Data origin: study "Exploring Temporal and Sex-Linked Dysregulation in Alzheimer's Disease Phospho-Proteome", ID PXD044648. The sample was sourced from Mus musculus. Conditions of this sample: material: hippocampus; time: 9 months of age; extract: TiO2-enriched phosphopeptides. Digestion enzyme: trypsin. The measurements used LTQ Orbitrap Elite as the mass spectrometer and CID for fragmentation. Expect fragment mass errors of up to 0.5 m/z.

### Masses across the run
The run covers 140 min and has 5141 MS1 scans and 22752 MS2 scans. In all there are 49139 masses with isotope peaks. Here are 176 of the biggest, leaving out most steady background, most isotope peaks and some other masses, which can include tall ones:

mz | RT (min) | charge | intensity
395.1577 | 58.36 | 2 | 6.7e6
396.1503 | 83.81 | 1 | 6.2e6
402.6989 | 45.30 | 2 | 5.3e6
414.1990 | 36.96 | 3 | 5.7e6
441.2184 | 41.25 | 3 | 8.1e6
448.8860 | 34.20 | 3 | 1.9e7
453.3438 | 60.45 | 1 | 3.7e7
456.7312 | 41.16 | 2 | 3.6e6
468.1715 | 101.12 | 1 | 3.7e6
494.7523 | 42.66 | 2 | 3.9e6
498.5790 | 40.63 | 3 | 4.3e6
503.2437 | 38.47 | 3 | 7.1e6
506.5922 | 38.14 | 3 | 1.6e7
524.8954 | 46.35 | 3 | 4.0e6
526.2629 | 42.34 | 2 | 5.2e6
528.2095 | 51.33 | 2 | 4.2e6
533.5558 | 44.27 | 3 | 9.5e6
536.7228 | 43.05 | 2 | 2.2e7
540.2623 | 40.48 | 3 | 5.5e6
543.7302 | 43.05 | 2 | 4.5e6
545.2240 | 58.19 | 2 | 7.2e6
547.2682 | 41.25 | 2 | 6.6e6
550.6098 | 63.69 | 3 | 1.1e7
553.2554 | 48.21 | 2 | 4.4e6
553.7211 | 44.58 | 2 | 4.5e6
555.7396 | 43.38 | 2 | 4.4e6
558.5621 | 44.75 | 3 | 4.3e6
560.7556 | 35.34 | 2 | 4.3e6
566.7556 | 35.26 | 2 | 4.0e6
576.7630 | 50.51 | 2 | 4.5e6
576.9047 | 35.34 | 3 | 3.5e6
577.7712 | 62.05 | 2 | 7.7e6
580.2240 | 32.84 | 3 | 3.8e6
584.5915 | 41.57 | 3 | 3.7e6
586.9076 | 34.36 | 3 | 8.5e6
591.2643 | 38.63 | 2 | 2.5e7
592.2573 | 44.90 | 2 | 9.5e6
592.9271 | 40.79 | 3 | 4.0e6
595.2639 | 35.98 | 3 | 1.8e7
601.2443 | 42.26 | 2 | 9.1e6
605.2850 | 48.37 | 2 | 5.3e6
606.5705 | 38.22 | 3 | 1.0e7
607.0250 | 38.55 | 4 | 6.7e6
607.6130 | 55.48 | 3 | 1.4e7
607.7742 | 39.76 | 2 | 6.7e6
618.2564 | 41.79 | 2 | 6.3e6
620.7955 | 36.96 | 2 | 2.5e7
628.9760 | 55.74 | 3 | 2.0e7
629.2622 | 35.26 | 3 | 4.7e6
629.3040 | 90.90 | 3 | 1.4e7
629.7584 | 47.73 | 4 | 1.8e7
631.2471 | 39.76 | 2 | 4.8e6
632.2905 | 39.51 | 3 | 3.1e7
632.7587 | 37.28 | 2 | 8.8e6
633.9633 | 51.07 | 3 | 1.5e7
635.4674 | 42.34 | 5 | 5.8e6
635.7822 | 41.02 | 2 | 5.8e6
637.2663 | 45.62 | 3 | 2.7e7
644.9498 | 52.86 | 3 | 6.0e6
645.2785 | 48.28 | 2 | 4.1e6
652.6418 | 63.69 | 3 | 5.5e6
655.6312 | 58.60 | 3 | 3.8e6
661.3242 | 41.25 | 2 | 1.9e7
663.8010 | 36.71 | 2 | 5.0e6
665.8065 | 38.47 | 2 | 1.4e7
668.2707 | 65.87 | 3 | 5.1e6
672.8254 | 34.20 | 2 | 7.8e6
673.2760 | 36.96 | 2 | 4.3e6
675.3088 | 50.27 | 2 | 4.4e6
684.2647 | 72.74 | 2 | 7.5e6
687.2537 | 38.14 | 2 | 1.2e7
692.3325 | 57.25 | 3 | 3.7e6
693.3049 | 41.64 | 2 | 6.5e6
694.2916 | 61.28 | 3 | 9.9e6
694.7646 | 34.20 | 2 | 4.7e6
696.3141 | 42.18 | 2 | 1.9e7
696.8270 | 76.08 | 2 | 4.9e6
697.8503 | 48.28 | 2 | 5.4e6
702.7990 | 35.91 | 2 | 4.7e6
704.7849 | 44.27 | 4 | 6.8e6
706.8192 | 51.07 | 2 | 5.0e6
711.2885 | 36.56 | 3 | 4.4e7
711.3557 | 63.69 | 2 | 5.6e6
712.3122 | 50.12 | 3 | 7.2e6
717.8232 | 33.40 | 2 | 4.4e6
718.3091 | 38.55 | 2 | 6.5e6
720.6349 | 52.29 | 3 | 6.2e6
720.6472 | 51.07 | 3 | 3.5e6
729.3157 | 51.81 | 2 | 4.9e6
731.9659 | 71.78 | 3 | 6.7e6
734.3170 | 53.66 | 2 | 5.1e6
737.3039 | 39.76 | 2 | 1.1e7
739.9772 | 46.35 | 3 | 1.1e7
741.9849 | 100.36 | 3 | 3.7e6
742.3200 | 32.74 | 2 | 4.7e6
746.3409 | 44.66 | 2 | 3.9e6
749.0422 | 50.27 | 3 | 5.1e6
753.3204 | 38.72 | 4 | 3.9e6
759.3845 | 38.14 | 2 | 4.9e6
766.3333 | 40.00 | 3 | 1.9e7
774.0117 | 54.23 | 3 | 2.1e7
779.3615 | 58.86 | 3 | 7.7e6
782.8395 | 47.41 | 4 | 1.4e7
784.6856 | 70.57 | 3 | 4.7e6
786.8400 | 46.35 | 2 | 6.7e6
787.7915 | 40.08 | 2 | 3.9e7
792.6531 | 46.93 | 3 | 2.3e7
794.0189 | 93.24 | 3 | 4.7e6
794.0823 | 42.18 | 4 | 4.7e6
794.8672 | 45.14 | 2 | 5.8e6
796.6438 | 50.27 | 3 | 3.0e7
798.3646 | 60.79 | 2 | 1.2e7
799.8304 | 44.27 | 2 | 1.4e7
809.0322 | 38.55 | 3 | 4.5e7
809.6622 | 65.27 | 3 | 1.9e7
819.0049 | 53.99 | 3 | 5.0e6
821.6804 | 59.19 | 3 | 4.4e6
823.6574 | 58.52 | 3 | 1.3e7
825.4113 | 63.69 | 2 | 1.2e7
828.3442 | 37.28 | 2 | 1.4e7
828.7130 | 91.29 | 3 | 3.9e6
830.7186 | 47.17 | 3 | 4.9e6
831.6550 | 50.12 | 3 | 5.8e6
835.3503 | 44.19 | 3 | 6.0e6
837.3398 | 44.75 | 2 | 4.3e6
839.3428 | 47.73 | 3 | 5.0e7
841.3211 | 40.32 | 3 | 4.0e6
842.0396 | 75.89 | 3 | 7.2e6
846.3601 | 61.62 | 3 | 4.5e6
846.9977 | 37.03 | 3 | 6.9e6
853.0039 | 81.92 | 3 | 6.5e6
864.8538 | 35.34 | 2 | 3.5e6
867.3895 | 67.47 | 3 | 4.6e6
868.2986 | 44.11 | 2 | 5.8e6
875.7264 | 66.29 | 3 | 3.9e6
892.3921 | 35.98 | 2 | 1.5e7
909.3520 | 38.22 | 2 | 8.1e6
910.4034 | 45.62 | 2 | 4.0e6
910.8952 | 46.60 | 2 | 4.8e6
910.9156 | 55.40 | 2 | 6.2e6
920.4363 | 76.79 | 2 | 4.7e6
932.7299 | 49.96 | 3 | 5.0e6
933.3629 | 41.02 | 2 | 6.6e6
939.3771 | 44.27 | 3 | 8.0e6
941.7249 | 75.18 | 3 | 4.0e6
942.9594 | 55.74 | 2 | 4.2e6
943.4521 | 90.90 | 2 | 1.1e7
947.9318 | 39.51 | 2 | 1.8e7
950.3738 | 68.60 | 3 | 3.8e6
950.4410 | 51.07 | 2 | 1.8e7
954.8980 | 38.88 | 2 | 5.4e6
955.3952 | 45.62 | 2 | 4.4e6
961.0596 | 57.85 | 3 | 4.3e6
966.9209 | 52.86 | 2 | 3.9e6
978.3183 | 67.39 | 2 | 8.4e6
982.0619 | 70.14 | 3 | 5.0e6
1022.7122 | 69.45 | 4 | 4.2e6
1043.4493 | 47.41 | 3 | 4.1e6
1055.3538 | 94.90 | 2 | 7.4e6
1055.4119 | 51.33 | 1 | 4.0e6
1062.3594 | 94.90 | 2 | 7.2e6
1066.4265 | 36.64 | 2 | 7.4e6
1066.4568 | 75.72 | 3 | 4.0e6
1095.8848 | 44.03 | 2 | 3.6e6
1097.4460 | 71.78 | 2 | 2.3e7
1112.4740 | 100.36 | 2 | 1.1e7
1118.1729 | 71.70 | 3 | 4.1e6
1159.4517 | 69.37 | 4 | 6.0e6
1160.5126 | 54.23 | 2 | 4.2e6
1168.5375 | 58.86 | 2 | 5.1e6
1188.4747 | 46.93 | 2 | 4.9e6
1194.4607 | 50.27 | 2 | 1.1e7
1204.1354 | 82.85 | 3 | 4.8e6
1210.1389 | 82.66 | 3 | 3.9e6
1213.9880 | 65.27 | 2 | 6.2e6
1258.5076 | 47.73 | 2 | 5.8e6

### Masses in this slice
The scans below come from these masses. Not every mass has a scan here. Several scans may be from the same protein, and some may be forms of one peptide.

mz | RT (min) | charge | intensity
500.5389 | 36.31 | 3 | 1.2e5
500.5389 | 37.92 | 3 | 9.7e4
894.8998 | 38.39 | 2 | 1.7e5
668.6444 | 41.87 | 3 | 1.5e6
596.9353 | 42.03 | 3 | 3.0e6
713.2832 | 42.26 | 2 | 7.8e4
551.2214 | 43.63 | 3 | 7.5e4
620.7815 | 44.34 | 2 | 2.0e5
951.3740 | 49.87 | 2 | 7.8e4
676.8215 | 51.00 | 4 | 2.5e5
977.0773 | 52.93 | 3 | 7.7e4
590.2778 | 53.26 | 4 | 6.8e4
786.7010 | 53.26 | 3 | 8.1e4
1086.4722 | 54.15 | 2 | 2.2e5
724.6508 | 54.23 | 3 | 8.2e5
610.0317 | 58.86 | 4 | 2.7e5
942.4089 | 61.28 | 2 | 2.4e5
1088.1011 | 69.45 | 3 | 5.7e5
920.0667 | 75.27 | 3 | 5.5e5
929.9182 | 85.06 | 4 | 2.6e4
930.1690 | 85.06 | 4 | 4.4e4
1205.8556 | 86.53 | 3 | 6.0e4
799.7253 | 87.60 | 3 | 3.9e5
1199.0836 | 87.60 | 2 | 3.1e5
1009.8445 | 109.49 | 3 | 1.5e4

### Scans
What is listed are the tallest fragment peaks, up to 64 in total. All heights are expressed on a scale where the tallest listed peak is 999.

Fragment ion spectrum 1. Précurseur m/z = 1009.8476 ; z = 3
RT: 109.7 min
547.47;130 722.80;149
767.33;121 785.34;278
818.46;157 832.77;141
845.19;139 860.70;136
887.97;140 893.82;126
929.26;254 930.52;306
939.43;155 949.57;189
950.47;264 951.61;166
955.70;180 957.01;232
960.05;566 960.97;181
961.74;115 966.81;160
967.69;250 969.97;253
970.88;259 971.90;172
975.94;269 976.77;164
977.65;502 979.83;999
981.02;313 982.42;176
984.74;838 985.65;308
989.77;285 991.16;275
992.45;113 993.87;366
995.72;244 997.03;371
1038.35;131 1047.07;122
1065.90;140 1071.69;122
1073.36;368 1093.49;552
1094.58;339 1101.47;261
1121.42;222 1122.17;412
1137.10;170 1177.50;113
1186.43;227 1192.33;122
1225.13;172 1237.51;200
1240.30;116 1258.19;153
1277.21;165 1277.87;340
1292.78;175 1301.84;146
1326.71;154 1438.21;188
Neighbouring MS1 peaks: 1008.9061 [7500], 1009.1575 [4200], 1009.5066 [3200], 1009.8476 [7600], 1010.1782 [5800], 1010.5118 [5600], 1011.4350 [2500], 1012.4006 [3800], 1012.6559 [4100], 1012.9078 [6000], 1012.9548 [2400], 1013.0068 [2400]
What it could be: {"GGQAVDSGIPLLSVS[Phospho]DPFIPLQVPDAPEK selected as M+1": "tentative, 50%", "GGQAVDSGIPLLS[Phospho]VSDPFIPLQVPDAPEK selected as M+1": "doubtful, 20%", "something unlisted": "doubtful, 30%"}
Protein: AP2-associated protein kinase 1 (Aak1, Q3UHJ0), if the peptide is right
Fragment annotation, taking the likeliest candidate: y10++ (547.47) | b9 (785.34) | y17++ (960.05) | b11 (995.72) | y19++ (1073.36) | y10 (1093.49) | y10 iso1 (1094.58) | b23++ (1186.43)

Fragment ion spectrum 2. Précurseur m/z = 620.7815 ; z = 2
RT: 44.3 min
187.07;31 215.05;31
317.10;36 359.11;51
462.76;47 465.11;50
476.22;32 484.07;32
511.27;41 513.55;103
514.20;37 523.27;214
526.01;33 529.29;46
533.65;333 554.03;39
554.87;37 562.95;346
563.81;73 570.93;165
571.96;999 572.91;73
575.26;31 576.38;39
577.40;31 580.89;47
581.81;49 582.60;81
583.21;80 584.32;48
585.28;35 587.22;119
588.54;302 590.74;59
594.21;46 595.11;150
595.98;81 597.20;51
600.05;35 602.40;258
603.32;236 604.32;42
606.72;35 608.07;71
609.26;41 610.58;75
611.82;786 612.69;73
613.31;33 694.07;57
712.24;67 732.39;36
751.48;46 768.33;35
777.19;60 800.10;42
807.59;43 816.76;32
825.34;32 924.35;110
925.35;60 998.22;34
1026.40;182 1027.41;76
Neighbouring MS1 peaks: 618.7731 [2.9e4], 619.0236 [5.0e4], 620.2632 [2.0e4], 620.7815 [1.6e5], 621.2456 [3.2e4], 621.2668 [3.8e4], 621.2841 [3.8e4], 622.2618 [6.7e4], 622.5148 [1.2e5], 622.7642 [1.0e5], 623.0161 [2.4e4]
What it could be: {"SQTPS[Phospho]PSTLSR": "doubtful, 35%", "TISNLEGS[Phospho]PSR": "doubtful, 25%", "something unlisted": "tentative, 40%"}
Protein: Ral GTPase-activating protein subunit alpha-1 (Ralgapa1, Q6GYP7), if the peptide is right
Fragment annotation, taking the likeliest candidate: b3 (317.10) | y4 (476.22) | y9++ (513.55) | y5 or b5-H2O (562.95) | prec-H3PO4++ (571.96) | prec-H2O++ (611.82) | b8-H3PO4 (768.33) | y8 (924.35) | y8 iso1 (925.35)

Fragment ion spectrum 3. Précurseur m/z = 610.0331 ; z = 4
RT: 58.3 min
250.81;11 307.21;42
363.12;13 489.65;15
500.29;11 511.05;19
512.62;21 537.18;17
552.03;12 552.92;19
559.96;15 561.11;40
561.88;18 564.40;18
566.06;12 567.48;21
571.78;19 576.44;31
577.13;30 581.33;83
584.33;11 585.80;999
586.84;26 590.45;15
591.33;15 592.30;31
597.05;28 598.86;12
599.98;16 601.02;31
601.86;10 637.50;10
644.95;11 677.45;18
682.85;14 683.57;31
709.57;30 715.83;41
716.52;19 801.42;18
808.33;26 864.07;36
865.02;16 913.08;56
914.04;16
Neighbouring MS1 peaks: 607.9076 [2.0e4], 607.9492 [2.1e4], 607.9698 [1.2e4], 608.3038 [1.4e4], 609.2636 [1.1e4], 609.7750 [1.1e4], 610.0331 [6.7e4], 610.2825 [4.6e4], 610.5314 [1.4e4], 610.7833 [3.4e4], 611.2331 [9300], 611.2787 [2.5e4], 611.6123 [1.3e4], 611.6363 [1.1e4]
What it could be: {"YEDIKS[Phospho]KEEQELHDIHSTR": "leaning, 65%", "Y[Phospho]EDIKSKEEQELHDIHSTR": "doubtful, 35%"}
Protein: Neuronal membrane glycoprotein M6-a (Gpm6a, P35802)
Fragment annotation, taking the likeliest candidate: y5++ (307.21) | b14-H3PO4+++ (576.44) | prec-H3PO4++++ (585.80) | y14+++ (597.05) | b14-H3PO4++ (864.07) | b14++ (913.08)

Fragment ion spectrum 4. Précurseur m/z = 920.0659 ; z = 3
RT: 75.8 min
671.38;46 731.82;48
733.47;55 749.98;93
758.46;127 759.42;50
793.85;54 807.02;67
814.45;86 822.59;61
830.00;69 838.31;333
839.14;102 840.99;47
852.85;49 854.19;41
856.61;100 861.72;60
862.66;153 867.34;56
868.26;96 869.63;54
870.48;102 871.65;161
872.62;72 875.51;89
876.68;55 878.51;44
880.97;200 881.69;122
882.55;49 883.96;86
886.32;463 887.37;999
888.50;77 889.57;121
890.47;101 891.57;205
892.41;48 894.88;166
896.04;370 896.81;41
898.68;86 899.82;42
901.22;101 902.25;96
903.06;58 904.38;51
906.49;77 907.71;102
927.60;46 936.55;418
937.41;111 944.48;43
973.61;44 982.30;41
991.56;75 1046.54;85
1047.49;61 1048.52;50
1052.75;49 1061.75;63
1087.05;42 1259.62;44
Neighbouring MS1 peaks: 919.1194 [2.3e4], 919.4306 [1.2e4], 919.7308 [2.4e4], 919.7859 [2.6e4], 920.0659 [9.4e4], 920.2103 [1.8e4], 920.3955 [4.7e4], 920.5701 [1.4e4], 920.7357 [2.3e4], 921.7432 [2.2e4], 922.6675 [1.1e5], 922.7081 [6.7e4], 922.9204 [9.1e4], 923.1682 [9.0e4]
What it could be: {"GPPEGSETMPYIDES[Phospho]PTMSPQLSAR selected as M+1": "tentative, 60%", "GPPEGSETMPYIDESPTMS[Phospho]PQLSAR selected as M+1": "doubtful, 25%", "something unlisted": "doubtful, 15%"}
Protein: Active breakpoint cluster region-related protein (Abr, Q5SSL4)
Fragment annotation, taking the likeliest candidate: y6 (671.38) | y13++ (749.98) | y7 (758.46) | y7 iso1 (759.42) | b16-H2O++ (875.51) | b9 (886.32) | prec-H3PO4+++ (887.37) | y8 (889.57) | y16++ (936.55) | b12 (1259.62)

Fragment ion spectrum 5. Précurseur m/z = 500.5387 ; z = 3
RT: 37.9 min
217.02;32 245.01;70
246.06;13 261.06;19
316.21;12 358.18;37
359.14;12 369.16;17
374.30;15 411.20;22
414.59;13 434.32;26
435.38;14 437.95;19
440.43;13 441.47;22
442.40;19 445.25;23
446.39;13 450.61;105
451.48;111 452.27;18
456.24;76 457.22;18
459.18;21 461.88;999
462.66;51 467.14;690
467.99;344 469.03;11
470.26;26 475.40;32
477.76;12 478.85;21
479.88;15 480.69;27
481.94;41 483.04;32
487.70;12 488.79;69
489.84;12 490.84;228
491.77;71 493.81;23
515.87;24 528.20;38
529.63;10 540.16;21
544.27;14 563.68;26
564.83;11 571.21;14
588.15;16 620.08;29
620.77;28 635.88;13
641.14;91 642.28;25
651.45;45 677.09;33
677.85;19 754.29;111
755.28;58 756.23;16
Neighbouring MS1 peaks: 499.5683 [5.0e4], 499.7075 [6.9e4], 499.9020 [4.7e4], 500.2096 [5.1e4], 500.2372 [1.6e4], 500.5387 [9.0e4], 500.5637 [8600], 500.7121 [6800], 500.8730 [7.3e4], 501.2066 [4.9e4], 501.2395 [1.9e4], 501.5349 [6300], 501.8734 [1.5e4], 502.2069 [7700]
What it could be: {"HMQM[Oxidation]SS[Phospho]QEALNK": "tentative, 45%", "HM[Oxidation]QMSS[Phospho]QEALNK": "doubtful, 35%", "HMQM[Oxidation]S[Phospho]SQEALNK": "doubtful, 10%"}
Protein: Voltage-dependent R-type calcium channel subunit alpha-1E (Cacna1e, Q61290)
Fragment annotation, taking the likeliest candidate: y4 (445.25) | y8++ (478.85) | b8++ (528.20) | b9++ (563.68)

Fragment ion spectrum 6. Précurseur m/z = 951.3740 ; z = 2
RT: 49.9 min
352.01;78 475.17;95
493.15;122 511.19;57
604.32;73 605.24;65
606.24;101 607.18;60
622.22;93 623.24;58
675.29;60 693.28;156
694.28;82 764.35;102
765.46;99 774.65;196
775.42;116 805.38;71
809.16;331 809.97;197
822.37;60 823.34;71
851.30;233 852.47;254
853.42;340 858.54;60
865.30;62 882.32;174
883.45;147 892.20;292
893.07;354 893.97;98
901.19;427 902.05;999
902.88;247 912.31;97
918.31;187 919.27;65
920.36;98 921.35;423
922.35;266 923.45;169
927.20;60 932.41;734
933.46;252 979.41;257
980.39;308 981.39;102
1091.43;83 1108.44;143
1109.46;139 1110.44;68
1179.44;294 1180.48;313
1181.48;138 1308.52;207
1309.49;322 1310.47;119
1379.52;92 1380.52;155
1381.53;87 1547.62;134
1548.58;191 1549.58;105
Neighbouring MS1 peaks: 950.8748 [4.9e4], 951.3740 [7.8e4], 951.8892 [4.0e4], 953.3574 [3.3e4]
What it could be: {"TKKDDSHS[Phospho]AEDSEDEK selected as M+1": "doubtful, 25%", "TKKDDS[Phospho]HSAEDSEDEK selected as M+1": "doubtful, 25%", "T[Phospho]KKDDSHSAEDSEDEK selected as M+1": "doubtful, 15%", "something unlisted": "doubtful, 35%"}
Protein: Nuclear ubiquitous casein and cyclin-dependent kinase substrate 1 (Nucks1, Q80XU3), if the peptide is right
Fragment annotation, taking the likeliest candidate: b6 (675.29) | b14-H3PO4++ (764.35) | y7 (851.30) | prec-H3PO4++ (902.05) | b8 (979.41) | b10 (1179.44)

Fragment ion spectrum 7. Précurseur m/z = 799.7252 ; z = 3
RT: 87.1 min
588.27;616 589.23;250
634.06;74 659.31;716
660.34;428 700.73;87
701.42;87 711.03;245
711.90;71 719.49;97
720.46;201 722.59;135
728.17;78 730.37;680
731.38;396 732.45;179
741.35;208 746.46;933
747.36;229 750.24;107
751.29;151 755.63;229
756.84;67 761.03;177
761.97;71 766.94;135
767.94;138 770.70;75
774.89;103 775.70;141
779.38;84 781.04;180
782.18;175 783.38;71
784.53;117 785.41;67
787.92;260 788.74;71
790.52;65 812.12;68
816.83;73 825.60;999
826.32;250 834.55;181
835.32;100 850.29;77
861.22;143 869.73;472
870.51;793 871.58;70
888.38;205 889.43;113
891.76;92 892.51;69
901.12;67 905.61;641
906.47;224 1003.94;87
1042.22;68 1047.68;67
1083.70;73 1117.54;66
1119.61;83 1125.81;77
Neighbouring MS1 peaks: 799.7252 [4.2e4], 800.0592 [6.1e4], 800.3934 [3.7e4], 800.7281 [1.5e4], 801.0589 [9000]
What it could be: {"T[Phospho]IDTSPPVDIFATASAAAPVSSAK": "fairly confident, 90%"}
Fragment annotation: y6 (588.27) | y6 iso1 (589.23) | y7 (659.31) | y8 (730.37) | y8 iso1 (731.38) | b14-H2O++ (746.46) | b14++ (755.63) | b16-H2O++ (825.60) | b16++ (834.55) | b17++ (869.73) | y10 (888.38) | y10 iso1 (889.43) | b18++ (905.61) | b10 (1119.61)

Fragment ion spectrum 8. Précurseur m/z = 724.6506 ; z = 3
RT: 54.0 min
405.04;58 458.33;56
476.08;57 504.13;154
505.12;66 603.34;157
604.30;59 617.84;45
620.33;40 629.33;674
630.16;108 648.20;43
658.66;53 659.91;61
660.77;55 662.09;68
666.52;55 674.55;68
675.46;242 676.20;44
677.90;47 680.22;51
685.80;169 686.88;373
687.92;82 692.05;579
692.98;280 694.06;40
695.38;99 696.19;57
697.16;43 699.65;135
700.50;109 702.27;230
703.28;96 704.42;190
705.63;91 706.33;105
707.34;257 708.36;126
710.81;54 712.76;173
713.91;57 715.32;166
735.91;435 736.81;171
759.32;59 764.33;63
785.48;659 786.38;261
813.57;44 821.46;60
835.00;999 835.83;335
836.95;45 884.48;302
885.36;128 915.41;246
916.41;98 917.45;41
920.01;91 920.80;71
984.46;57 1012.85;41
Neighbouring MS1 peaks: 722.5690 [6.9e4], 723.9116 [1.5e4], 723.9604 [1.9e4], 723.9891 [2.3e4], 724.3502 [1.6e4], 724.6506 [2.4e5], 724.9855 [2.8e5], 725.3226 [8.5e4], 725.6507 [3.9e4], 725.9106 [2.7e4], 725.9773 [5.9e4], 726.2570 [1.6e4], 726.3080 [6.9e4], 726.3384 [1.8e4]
What it could be: {"FGEAVVVGRPGS[Phospho]GDGDSDQSR": "fairly confident, 95%"}
Protein: Voltage-dependent R-type calcium channel subunit alpha-1E (Cacna1e, Q61290)
Fragment annotation: b4 (405.04) | b5 (504.13) | b6 (603.34) | b6 iso1 (604.30) | y12++ (629.33) | y14-H3PO4++ (686.88) | prec-H3PO4+++ (692.05) | b7 (702.27) | b7 iso1 (703.28) | y13++ or y6 (707.34) | y14++ (735.91) | b8 (759.32) | y7 (764.33) | y15++ or b17-H3PO4++ (785.48) | y16++ (835.00) | y17++ (884.48) | b9 (915.41) | b9 iso1 (916.41) | y18++ (920.01) | y20++ (1012.85)

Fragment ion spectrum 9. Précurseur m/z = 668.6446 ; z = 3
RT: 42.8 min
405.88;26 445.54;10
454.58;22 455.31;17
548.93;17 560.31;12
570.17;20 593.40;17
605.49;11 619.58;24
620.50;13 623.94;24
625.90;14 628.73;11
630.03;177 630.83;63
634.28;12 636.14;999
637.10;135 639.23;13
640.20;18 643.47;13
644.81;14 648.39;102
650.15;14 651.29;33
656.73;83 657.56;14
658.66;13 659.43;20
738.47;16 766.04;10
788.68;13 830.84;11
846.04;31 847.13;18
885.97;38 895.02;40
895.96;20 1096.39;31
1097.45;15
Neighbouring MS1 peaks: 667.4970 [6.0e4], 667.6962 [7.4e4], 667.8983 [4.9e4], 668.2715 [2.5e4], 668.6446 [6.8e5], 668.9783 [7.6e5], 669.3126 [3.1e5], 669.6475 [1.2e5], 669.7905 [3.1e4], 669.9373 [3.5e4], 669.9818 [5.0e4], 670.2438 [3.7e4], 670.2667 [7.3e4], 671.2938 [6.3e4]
What it could be: {"SKEEQELHDIHS[Phospho]TRSK": "tentative, 60%", "SKEEQELHDIHST[Phospho]RSK": "doubtful, 25%", "SKEEQELHDIHSTRS[Phospho]K": "doubtful, 10%"}
Protein: Neuronal membrane glycoprotein M6-a (Gpm6a, P35802)
Fragment annotation, taking the likeliest candidate: y7-H3PO4++ (405.88) | prec-H3PO4+++ (636.14) | y14-H3PO4++ (846.04) | y14++ (895.02) | b9 (1096.39) | b9 iso1 (1097.45)

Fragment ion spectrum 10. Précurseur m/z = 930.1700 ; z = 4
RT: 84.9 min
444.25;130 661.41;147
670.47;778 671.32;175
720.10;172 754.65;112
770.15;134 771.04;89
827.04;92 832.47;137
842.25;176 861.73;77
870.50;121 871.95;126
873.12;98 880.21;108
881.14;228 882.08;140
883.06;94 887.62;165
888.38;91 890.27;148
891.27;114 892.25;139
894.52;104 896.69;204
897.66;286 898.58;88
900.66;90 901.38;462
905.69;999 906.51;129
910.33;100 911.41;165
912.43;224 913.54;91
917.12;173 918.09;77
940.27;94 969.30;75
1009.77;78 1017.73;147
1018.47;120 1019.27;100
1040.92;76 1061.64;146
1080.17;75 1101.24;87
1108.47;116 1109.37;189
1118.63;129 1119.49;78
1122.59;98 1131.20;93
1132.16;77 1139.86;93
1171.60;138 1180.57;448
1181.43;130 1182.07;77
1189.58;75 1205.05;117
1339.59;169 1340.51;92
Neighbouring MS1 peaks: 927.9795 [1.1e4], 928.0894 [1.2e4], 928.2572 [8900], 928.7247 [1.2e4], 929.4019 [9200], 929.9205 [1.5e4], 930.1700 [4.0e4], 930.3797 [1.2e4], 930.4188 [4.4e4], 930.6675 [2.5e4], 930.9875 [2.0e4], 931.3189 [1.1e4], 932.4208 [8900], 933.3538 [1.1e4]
What it could be: {"VGLVEDS[Phospho]PSTAGDGDDSPVVSLTVPSTS[Phospho]PPSSSGLSR selected as M+1": "tentative, 45%", "VGLVEDSPS[Phospho]TAGDGDDSPVVSLTVPSTS[Phospho]PPSSSGLSR selected as M+1": "doubtful, 10%", "VGLVEDSPSTAGDGDDS[Phospho]PVVSLTVPSTS[Phospho]PPSSSGLSR selected as M+1": "doubtful, 5%", "VGLVEDS[Phospho]PSTAGDGDDSPVVSLTVPST[Phospho]SPPSSSGLSR selected as M+1": "doubtful, 5%", "something unlisted": "doubtful, 35%"}
Protein: Phosphofurin acidic cluster sorting protein 1 (Pacs1, Q8K212), if the peptide is right
Fragment annotation, taking the likeliest candidate: y9++ (444.25) | y13++ (670.47) | y14++ (720.10) | y16++ (827.04) | y17++ or y9-NH3 (870.50) | y9 (887.62) | b18++ (890.27) | prec-H3PO4++++ (905.69) | b19++ or b20-H3PO4++ (940.27) | y20++ (1018.47) | b22-H3PO4++ (1040.92) | y21++ (1061.64) | b23-H2O++ (1131.20) | b24-H2O++ (1180.57) | y24++ (1205.05) | y13 (1339.59) | y13 iso1 (1340.51)

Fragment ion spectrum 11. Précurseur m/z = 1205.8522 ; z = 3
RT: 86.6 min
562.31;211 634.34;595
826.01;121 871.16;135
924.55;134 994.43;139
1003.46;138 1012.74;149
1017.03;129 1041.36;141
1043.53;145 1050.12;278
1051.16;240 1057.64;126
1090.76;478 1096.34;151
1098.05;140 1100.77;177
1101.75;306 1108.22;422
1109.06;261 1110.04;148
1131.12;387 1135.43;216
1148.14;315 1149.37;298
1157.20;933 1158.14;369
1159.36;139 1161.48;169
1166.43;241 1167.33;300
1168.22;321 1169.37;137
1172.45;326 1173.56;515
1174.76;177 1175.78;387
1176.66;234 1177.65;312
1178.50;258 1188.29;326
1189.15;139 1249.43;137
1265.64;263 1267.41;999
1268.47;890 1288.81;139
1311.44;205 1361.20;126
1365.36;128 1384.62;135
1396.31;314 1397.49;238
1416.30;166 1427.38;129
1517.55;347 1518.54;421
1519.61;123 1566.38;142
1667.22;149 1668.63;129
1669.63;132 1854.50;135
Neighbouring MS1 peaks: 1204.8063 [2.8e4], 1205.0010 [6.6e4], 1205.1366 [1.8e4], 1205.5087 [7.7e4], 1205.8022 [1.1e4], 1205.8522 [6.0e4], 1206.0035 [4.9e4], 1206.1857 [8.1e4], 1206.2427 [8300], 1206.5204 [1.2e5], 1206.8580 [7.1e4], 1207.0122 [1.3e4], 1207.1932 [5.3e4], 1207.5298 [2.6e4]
What it could be: {"LIPLDEEC[Carbamidomethyl]AMDETPYVETLEPGGSGGS[Phospho]PDGAGGSK": "tentative, 45%", "LIPLDEEC[Carbamidomethyl]AMDETPYVETLEPGGS[Phospho]GGSPDGAGGSK": "doubtful, 10%", "something unlisted": "tentative, 45%"}
Protein: Serine/threonine-protein phosphatase 1 regulatory subunit 10 (Ppp1r10, Q80W00), if the peptide is right
Fragment annotation, taking the likeliest candidate: y15++ (634.34) | y20-H3PO4++ or y11-H3PO4 (871.16) | b17-H2O++ (994.43) | b17++ (1003.46) | b9 (1041.36) | y22++ (1050.12) | y13-NH3 (1096.34) | y23++ (1100.77) | b19-H2O++ (1101.75) | b10 (1172.45) | prec-H3PO4+++ (1173.56) | y15-H2O (1249.43) | y15 (1267.41) | y15 iso1 (1268.47) | y16 (1396.31) | y16 iso1 (1397.49) | b13 (1517.55)

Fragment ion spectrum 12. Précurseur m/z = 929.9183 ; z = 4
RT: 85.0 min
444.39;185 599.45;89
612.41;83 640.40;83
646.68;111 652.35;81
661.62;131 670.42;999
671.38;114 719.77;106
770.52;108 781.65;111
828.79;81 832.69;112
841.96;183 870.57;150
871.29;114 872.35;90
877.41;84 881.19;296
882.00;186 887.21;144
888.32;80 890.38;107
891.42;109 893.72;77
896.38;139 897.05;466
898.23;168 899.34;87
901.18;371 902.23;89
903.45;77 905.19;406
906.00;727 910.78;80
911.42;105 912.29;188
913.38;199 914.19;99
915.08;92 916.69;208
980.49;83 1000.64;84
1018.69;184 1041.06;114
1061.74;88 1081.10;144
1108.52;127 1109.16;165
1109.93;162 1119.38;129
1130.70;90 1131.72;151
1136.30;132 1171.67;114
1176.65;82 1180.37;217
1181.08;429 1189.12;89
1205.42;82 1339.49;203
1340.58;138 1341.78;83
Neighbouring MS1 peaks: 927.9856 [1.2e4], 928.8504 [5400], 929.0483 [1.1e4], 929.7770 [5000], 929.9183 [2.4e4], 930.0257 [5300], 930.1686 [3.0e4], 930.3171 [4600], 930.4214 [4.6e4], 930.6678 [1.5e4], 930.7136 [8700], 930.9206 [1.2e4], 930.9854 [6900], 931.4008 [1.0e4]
What it could be: {"VGLVEDS[Phospho]PSTAGDGDDSPVVSLTVPSTS[Phospho]PPSSSGLSR": "tentative, 45%", "VGLVEDSPSTAGDGDDS[Phospho]PVVSLTVPSTS[Phospho]PPSSSGLSR": "doubtful, 10%", "VGLVEDSPS[Phospho]TAGDGDDSPVVSLTVPSTS[Phospho]PPSSSGLSR": "doubtful, 10%", "VGLVEDS[Phospho]PSTAGDGDDSPVVSLTVPS[Phospho]TSPPSSSGLSR": "doubtful, 5%", "something unlisted": "doubtful, 30%"}
Protein: Phosphofurin acidic cluster sorting protein 1 (Pacs1, Q8K212), if the peptide is right
Fragment annotation, taking the likeliest candidate: y9++ (444.39) | y13++ (670.42) | y15++ (770.52) | y17++ or y9-NH3 (870.57) | b8 (877.41) | b18++ (890.38) | prec-H3PO4++++ (905.19) | y21++ (1061.74) | b11 (1136.30) | y23++ (1176.65) | b25-H3PO4++ (1189.12) | y24++ (1205.42) | y13 (1339.49)

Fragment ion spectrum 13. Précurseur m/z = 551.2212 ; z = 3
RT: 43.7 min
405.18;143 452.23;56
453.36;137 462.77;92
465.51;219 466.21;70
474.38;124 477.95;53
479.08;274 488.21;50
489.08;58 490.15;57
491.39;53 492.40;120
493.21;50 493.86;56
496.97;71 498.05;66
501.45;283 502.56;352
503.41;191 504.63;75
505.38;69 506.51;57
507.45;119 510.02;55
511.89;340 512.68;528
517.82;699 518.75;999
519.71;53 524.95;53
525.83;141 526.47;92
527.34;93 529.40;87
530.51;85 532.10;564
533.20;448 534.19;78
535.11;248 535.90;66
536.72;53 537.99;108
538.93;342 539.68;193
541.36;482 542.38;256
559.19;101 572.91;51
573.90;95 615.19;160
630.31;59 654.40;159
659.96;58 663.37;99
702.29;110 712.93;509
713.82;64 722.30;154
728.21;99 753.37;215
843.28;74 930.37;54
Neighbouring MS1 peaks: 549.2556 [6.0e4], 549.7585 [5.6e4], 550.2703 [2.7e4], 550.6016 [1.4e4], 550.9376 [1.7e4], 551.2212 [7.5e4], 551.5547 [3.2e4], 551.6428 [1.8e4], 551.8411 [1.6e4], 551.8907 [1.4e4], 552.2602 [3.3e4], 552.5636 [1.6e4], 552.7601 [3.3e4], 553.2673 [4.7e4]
What it could be: {"RDTDAYSDLS[Phospho]DGEK": "fairly confident, 85%", "RDTDAYS[Phospho]DLSDGEK": "doubtful, 10%"}
Protein: Protein FAM131B (Fam131b, Q3TY60)
Fragment annotation, taking the likeliest candidate: b7++ (405.18) | b8++ (462.77) | b4 (488.21) | prec-H3PO4+++ (518.75) | b5 (559.19) | y5 (615.19) | y6-H3PO4 (630.31) | b6 (722.30) | y6 (728.21) | b13++ (753.37) | y7 (843.28) | y8 (930.37)

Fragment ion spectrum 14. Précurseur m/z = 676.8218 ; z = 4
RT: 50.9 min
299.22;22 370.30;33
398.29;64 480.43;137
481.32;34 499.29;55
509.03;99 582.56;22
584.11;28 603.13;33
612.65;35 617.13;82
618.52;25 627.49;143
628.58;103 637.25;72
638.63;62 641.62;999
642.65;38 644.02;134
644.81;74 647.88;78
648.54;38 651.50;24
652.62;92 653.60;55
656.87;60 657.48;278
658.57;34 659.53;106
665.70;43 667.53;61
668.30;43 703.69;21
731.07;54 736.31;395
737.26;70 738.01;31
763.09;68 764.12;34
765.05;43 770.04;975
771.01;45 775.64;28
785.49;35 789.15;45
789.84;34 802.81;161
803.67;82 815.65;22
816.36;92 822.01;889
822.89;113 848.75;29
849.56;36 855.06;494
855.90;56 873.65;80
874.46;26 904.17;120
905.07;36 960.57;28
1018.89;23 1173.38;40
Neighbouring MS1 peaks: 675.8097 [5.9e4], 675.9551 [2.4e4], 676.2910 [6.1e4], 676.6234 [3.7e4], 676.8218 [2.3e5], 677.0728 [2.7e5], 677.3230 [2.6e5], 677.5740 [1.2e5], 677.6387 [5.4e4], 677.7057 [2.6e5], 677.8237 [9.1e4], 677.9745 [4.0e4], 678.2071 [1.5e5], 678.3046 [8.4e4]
What it could be: {"AAVGVTGNDITT[Phospho]PPNKEPPPS[Phospho]PEKK": "leaning, 75%", "AAVGVTGNDIT[Phospho]TPPNKEPPPS[Phospho]PEKK": "doubtful, 25%"}
Protein: Microtubule-associated protein 4 (Map4, P27546)
Fragment annotation, taking the likeliest candidate: b4 (299.22) | b5 (398.29) | y8++ (480.43) | b6 (499.29) | y13+++ (509.03) | y11-H3PO4++ (617.13) | prec-H3PO4++++ (652.62) | y19+++ or b15-H2O++ (736.31) | y13++ (763.09) | y20+++ (770.04) | b9 (785.49) | y21+++ (802.81) | y22+++ (822.01) | y23+++ or y15-H3PO4++ (855.06) | b17++ (873.65) | y15++ (904.17) | y16++ (960.57)

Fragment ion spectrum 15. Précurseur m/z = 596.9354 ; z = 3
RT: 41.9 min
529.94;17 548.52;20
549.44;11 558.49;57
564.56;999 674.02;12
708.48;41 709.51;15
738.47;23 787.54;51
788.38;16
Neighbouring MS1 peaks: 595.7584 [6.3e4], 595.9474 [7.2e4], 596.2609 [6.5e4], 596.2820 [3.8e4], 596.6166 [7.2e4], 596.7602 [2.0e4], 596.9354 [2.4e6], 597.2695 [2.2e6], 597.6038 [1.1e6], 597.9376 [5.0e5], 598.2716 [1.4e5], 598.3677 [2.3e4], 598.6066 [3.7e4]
What it could be: {"SKEEQELHDIHS[Phospho]TR": "leaning, 65%", "SKEEQELHDIHST[Phospho]R": "doubtful, 20%"}
Protein: Neuronal membrane glycoprotein M6-a (Gpm6a, P35802)
Fragment annotation, taking the likeliest candidate: prec-H3PO4+++ (564.56) | b12-H3PO4++ (708.48) | y12-H3PO4++ (738.47) | y12++ (787.54)

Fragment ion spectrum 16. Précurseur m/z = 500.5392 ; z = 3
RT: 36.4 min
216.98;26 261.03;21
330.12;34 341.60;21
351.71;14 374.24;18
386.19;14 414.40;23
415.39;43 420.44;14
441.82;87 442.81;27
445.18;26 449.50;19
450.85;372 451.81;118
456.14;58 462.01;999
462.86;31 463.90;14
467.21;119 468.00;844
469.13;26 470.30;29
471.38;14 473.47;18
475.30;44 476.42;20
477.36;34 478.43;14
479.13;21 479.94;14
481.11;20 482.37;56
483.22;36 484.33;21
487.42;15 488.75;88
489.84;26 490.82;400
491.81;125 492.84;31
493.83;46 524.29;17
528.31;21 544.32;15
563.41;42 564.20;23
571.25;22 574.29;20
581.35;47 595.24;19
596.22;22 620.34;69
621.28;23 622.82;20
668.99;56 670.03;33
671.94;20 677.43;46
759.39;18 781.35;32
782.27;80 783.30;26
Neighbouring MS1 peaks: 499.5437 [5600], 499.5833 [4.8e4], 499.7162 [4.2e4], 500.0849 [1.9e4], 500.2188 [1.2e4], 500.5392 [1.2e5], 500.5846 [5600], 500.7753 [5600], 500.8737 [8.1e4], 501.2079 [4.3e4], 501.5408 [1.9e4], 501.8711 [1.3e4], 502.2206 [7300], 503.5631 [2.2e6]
What it could be: {"HMQM[Oxidation]SS[Phospho]QEALNK": "tentative, 50%", "HM[Oxidation]QMSS[Phospho]QEALNK": "doubtful, 35%", "HM[Oxidation]QMS[Phospho]SQEALNK": "doubtful, 15%"}
Protein: Voltage-dependent R-type calcium channel subunit alpha-1E (Cacna1e, Q61290)
Fragment annotation, taking the likeliest candidate: y2 (261.03) | y4 (445.18) | prec-H3PO4+++ (468.00) | b8++ (528.31) | b10-H3PO4++ (571.25) | y5 (574.29) | b10++ (620.34)

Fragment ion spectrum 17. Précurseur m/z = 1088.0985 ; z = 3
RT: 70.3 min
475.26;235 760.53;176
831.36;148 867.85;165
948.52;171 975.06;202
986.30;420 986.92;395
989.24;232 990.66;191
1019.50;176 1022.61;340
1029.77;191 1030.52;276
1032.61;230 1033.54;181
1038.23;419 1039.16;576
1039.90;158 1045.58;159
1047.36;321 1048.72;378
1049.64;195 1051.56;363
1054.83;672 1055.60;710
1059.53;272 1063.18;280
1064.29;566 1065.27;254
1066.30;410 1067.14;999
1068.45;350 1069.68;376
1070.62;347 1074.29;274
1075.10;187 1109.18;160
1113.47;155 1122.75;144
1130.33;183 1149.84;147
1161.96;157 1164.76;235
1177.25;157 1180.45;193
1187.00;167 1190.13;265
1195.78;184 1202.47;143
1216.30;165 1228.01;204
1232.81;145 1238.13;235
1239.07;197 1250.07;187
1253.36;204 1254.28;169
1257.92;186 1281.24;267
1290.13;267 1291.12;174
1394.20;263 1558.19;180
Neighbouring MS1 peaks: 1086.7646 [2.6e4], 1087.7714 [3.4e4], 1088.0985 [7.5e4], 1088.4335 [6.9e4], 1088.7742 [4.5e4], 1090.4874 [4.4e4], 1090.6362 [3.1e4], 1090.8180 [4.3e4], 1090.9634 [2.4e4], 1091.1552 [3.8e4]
What it could be: {"EGTQQASEGYFS[Phospho]QSQEEEFAQSEEPC[Carbamidomethyl]AK selected as M+1": "tentative, 40%", "EGTQQASEGYFSQS[Phospho]QEEEFAQSEEPC[Carbamidomethyl]AK selected as M+1": "doubtful, 30%", "EGTQQAS[Phospho]EGYFSQSQEEEFAQSEEPC[Carbamidomethyl]AK selected as M+1": "doubtful, 5%", "something unlisted": "doubtful, 25%"}
Protein: a variant or close relative of Drebrin (Dbn1, Q9QXS6), if the peptide is right
Fragment annotation, taking the likeliest candidate: y4 (475.26) | b8 (831.36) | y8 (948.52) | b17-H2O++ (975.06) | y9 (1019.50) | y17++ (1032.61) | b18++ (1048.72) | b10 (1051.56) | prec-H3PO4+++ (1055.60) | b11-H2O (1180.45) | y20++ or b22-H3PO4++ (1216.30) | b24++ (1394.20)

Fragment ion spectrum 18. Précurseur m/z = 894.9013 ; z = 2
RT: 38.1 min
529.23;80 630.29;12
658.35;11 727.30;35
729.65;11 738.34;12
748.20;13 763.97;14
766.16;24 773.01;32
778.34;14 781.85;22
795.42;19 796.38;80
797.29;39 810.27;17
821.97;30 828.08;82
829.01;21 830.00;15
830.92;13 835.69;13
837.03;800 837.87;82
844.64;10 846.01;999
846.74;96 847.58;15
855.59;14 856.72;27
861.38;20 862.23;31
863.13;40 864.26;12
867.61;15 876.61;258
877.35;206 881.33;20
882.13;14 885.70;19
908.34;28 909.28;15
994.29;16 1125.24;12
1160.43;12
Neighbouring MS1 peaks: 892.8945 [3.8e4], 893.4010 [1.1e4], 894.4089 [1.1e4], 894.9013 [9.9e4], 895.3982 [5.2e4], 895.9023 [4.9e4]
What it could be: {"EEQELHDIHS[Phospho]TRSK": "tentative, 50%", "EEQELHDIHSTRS[Phospho]K": "doubtful, 30%", "EEQELHDIHST[Phospho]RSK": "doubtful, 20%"}
Protein: Neuronal membrane glycoprotein M6-a (Gpm6a, P35802)
Fragment annotation, taking the likeliest candidate: b6 (766.16) | b13-H3PO4++ (773.01) | prec-H3PO4++ (846.01) | b7-H2O (863.13) | y7 (908.34) | y7 iso1 (909.28)

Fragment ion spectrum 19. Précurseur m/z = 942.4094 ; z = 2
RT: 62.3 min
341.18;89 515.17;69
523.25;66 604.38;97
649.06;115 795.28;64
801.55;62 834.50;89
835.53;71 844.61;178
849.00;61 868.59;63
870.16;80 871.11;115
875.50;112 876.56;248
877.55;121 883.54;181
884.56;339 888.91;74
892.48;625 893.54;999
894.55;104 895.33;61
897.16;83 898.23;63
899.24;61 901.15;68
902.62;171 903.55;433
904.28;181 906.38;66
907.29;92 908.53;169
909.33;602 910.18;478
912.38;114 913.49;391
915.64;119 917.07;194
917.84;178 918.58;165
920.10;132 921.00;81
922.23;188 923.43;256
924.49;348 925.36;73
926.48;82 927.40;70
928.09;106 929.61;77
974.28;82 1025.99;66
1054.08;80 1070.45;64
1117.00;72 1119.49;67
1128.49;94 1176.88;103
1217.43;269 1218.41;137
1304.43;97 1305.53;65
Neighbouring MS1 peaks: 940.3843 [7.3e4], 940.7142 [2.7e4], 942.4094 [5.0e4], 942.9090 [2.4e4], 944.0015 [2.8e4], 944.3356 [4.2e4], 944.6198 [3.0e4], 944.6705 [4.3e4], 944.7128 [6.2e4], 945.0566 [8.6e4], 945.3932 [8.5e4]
What it could be: {"S[Phospho]PSDLSPESPVLSS[Phospho]PPK": "tentative, 50%", "S[Phospho]PSDLSPESPVLS[Phospho]SPPK": "doubtful, 15%", "SPSDLS[Phospho]PESPVLSS[Phospho]PPK": "doubtful, 5%", "SPS[Phospho]DLSPESPVLSS[Phospho]PPK": "doubtful, 5%", "something unlisted": "doubtful, 25%"}
Protein: Stathmin-3 (Stmn3, O70166), if the peptide is right
Fragment annotation, taking the likeliest candidate: y3 (341.18) | b6-H2O (649.06) | b8-H3PO4 (795.28) | prec-H3PO4++ (893.54) | y8 (904.28) | y9-NH3 (974.28) | y11-H3PO4 (1119.49) | y11 (1217.43) | y11 iso1 (1218.41) | y12 (1304.43) | y12 iso1 (1305.53)

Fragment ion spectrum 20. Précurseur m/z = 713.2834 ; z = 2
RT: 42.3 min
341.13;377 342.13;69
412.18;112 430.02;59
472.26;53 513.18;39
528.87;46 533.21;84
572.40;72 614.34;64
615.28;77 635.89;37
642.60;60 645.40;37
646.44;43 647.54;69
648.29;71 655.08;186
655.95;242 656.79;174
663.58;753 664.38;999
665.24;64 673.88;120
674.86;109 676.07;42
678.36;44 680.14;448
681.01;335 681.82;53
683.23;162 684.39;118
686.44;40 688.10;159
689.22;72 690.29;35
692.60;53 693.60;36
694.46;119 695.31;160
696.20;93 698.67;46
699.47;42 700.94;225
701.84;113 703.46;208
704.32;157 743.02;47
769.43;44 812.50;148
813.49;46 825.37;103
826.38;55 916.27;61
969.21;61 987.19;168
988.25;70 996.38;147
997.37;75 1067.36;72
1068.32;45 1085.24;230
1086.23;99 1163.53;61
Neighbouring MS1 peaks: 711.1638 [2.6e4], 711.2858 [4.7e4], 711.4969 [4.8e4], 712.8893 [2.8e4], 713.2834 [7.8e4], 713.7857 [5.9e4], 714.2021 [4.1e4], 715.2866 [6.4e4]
What it could be: {"DM[Oxidation]S[Phospho]PSEGDVAPPK": "confident, 98%"}
Protein: Capping protein inhibiting regulator of actin like (Cracdl, E9Q3M9)
Fragment annotation: y3 (341.13) | y4 (412.18) | b3 (430.02) | y11-H3PO4++ (533.21) | y12++ (655.95) | prec-H3PO4++ (664.38) | y7 (683.23) | b6 (743.02) | y8 (812.50) | y8 iso1 (813.49) | b9-H3PO4 (916.27) | b10-H3PO4 (987.19) | b10-H3PO4 iso1 (988.25) | y10 (996.38) | y10 iso1 (997.37) | b10-H2O (1067.36) | b10-H2O iso1 (1068.32) | b10 (1085.24) | b10 iso1 (1086.23) | y11 (1163.53)

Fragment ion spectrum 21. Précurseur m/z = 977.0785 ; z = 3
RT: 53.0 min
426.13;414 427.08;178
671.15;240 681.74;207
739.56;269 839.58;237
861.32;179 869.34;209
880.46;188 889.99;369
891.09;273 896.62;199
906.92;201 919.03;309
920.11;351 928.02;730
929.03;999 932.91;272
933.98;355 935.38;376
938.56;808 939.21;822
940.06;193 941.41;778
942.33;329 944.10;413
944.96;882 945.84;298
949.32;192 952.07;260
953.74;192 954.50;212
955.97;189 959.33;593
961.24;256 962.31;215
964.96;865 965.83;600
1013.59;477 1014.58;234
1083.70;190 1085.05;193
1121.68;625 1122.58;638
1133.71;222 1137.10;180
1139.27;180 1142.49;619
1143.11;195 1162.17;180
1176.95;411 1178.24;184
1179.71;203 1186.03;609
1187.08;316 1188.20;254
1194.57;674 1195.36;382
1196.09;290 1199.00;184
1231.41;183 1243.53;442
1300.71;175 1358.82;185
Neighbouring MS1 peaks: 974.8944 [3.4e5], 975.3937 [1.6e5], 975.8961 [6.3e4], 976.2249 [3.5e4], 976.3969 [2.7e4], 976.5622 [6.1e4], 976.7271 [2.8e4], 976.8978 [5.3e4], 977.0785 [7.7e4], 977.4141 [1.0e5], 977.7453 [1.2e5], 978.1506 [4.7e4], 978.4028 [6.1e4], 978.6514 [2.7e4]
What it could be: {"QSDLDESESC[Carbamidomethyl]TAEDGATSRPLSS[Phospho]PPGR": "tentative, 55%", "QSDLDESESC[Carbamidomethyl]TAEDGATSRPLS[Phospho]SPPGR": "doubtful, 15%", "QSDLDESESC[Carbamidomethyl]TAEDGATS[Phospho]RPLSSPPGR": "doubtful, 15%", "something unlisted": "doubtful, 15%"}
Protein: Adhesion G protein-coupled receptor L1 (Adgrl1, Q80TR1)
Fragment annotation, taking the likeliest candidate: y4 (426.13) | y13++ (681.74) | y14++ (739.56) | y16++ or b16-H2O++ (839.58) | y17++ or b17-H2O++ (889.99) | y19++ (1013.59) | y21++ (1121.68) | y10 (1133.71) | y22-H3PO4++ (1137.10) | y22++ (1186.03) | y23-H3PO4++ (1194.57) | y23++ (1243.53)

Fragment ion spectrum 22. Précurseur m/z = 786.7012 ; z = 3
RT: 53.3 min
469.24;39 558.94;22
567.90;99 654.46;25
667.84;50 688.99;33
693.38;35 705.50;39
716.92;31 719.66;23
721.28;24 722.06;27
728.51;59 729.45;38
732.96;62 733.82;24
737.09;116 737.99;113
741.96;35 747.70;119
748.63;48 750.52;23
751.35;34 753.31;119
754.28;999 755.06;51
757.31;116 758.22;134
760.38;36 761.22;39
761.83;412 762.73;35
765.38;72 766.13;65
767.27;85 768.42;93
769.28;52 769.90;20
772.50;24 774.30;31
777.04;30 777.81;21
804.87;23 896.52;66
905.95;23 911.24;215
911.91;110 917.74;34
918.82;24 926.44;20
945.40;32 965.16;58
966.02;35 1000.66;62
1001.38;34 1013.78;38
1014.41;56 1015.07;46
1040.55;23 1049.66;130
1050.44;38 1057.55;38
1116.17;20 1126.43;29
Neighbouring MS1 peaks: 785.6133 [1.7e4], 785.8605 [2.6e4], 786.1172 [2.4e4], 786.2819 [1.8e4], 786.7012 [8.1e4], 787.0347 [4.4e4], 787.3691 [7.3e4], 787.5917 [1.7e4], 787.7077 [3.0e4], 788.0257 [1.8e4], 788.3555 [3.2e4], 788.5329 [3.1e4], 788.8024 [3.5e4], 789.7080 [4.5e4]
What it could be: {"IM[Oxidation]APPERDMS[Phospho]PPEGDVAPPKK": "fairly confident, 90%"}
Protein: Capping protein inhibiting regulator of actin like (Cracdl, E9Q3M9)
Fragment annotation: y4 (469.24) | y11++ (567.90) | prec-H3PO4+++ (754.28) | b17-H3PO4++ (896.52) | b8 (926.44) | y19++ (1049.66) | b10-H3PO4 (1126.43)

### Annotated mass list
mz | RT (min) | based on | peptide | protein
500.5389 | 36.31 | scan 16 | HMQM[Oxidation]SS[Phospho]QEALNK (site uncertain) | Cacna1e
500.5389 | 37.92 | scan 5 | HMQM[Oxidation]SS[Phospho]QEALNK (site uncertain) | Cacna1e
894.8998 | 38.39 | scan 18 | EEQELHDIHS[Phospho]TRSK (site uncertain) | Gpm6a
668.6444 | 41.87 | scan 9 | SKEEQELHDIHS[Phospho]TRSK (site uncertain) | Gpm6a
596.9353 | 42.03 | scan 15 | SKEEQELHDIHS[Phospho]TR (site uncertain) | Gpm6a
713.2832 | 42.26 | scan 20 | DM[Oxidation]S[Phospho]PSEGDVAPPK | Cracdl
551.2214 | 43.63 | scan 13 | RDTDAYSDLS[Phospho]DGEK (site uncertain) | Fam131b
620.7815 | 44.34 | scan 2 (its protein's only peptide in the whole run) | SQTPS[Phospho]PSTLSR (only a guess) | Ralgapa1, if the peptide is right (rests on one peptide)
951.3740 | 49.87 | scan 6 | TKKDDSHS[Phospho]AEDSEDEK selected as M+1 (only a guess) | Nucks1, if the peptide is right
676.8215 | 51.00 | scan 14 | AAVGVTGNDITT[Phospho]PPNKEPPPS[Phospho]PEKK (site uncertain) | Map4
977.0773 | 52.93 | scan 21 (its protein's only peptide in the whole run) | QSDLDESESC[Carbamidomethyl]TAEDGATSRPLSS[Phospho]PPGR (site uncertain) | Adgrl1 (rests on one peptide)
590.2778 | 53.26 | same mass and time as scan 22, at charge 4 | IM[Oxidation]APPERDMS[Phospho]PPEGDVAPPKK | Cracdl
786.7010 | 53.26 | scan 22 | IM[Oxidation]APPERDMS[Phospho]PPEGDVAPPKK | Cracdl
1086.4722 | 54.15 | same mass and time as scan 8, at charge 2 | FGEAVVVGRPGS[Phospho]GDGDSDQSR | Cacna1e
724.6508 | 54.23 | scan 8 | FGEAVVVGRPGS[Phospho]GDGDSDQSR | Cacna1e
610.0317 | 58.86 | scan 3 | YEDIKS[Phospho]KEEQELHDIHSTR (site uncertain) | Gpm6a
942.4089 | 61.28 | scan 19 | S[Phospho]PSDLSPESPVLSS[Phospho]PPK (uncertain) | Stmn3, if the peptide is right
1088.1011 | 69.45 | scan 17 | EGTQQASEGYFS[Phospho]QSQEEEFAQSEEPC[Carbamidomethyl]AK selected as M+1 (only a guess) | a variant or close relative of Dbn1, if the peptide is right
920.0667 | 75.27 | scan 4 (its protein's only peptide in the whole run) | GPPEGSETMPYIDES[Phospho]PTMSPQLSAR selected as M+1 (site uncertain) | Abr (rests on one peptide)
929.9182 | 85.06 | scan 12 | VGLVEDS[Phospho]PSTAGDGDDSPVVSLTVPSTS[Phospho]PPSSSGLSR (only a guess) | Pacs1, if the peptide is right
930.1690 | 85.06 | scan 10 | VGLVEDS[Phospho]PSTAGDGDDSPVVSLTVPSTS[Phospho]PPSSSGLSR selected as M+1 (only a guess) | Pacs1, if the peptide is right
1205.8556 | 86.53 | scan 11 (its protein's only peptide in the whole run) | LIPLDEEC[Carbamidomethyl]AMDETPYVETLEPGGSGGS[Phospho]PDGAGGSK (only a guess) | Ppp1r10, if the peptide is right (rests on one peptide)
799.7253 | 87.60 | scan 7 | T[Phospho]IDTSPPVDIFATASAAAPVSSAK | -
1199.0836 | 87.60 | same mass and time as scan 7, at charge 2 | T[Phospho]IDTSPPVDIFATASAAAPVSSAK | -
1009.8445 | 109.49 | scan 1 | GGQAVDSGIPLLSVS[Phospho]DPFIPLQVPDAPEK selected as M+1 (only a guess) | Aak1, if the peptide is right

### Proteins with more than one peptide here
- Scans 3, 9, 15 and 18: 4 peptides of Neuronal membrane glycoprotein M6-a (Gpm6a, P35802). These scans cover residues 251-271 of its 278 residues.
- Scans 5, 8 and 16: 2 peptides of Voltage-dependent R-type calcium channel subunit alpha-1E (Cacna1e, Q61290). These scans cover residues 4-24 and 789-800 of its 2272 residues.
- Scans 20 and 22: 2 peptides of Capping protein inhibiting regulator of actin like (Cracdl, E9Q3M9). These scans cover residues 498-518 and 568-580 of its 1175 residues.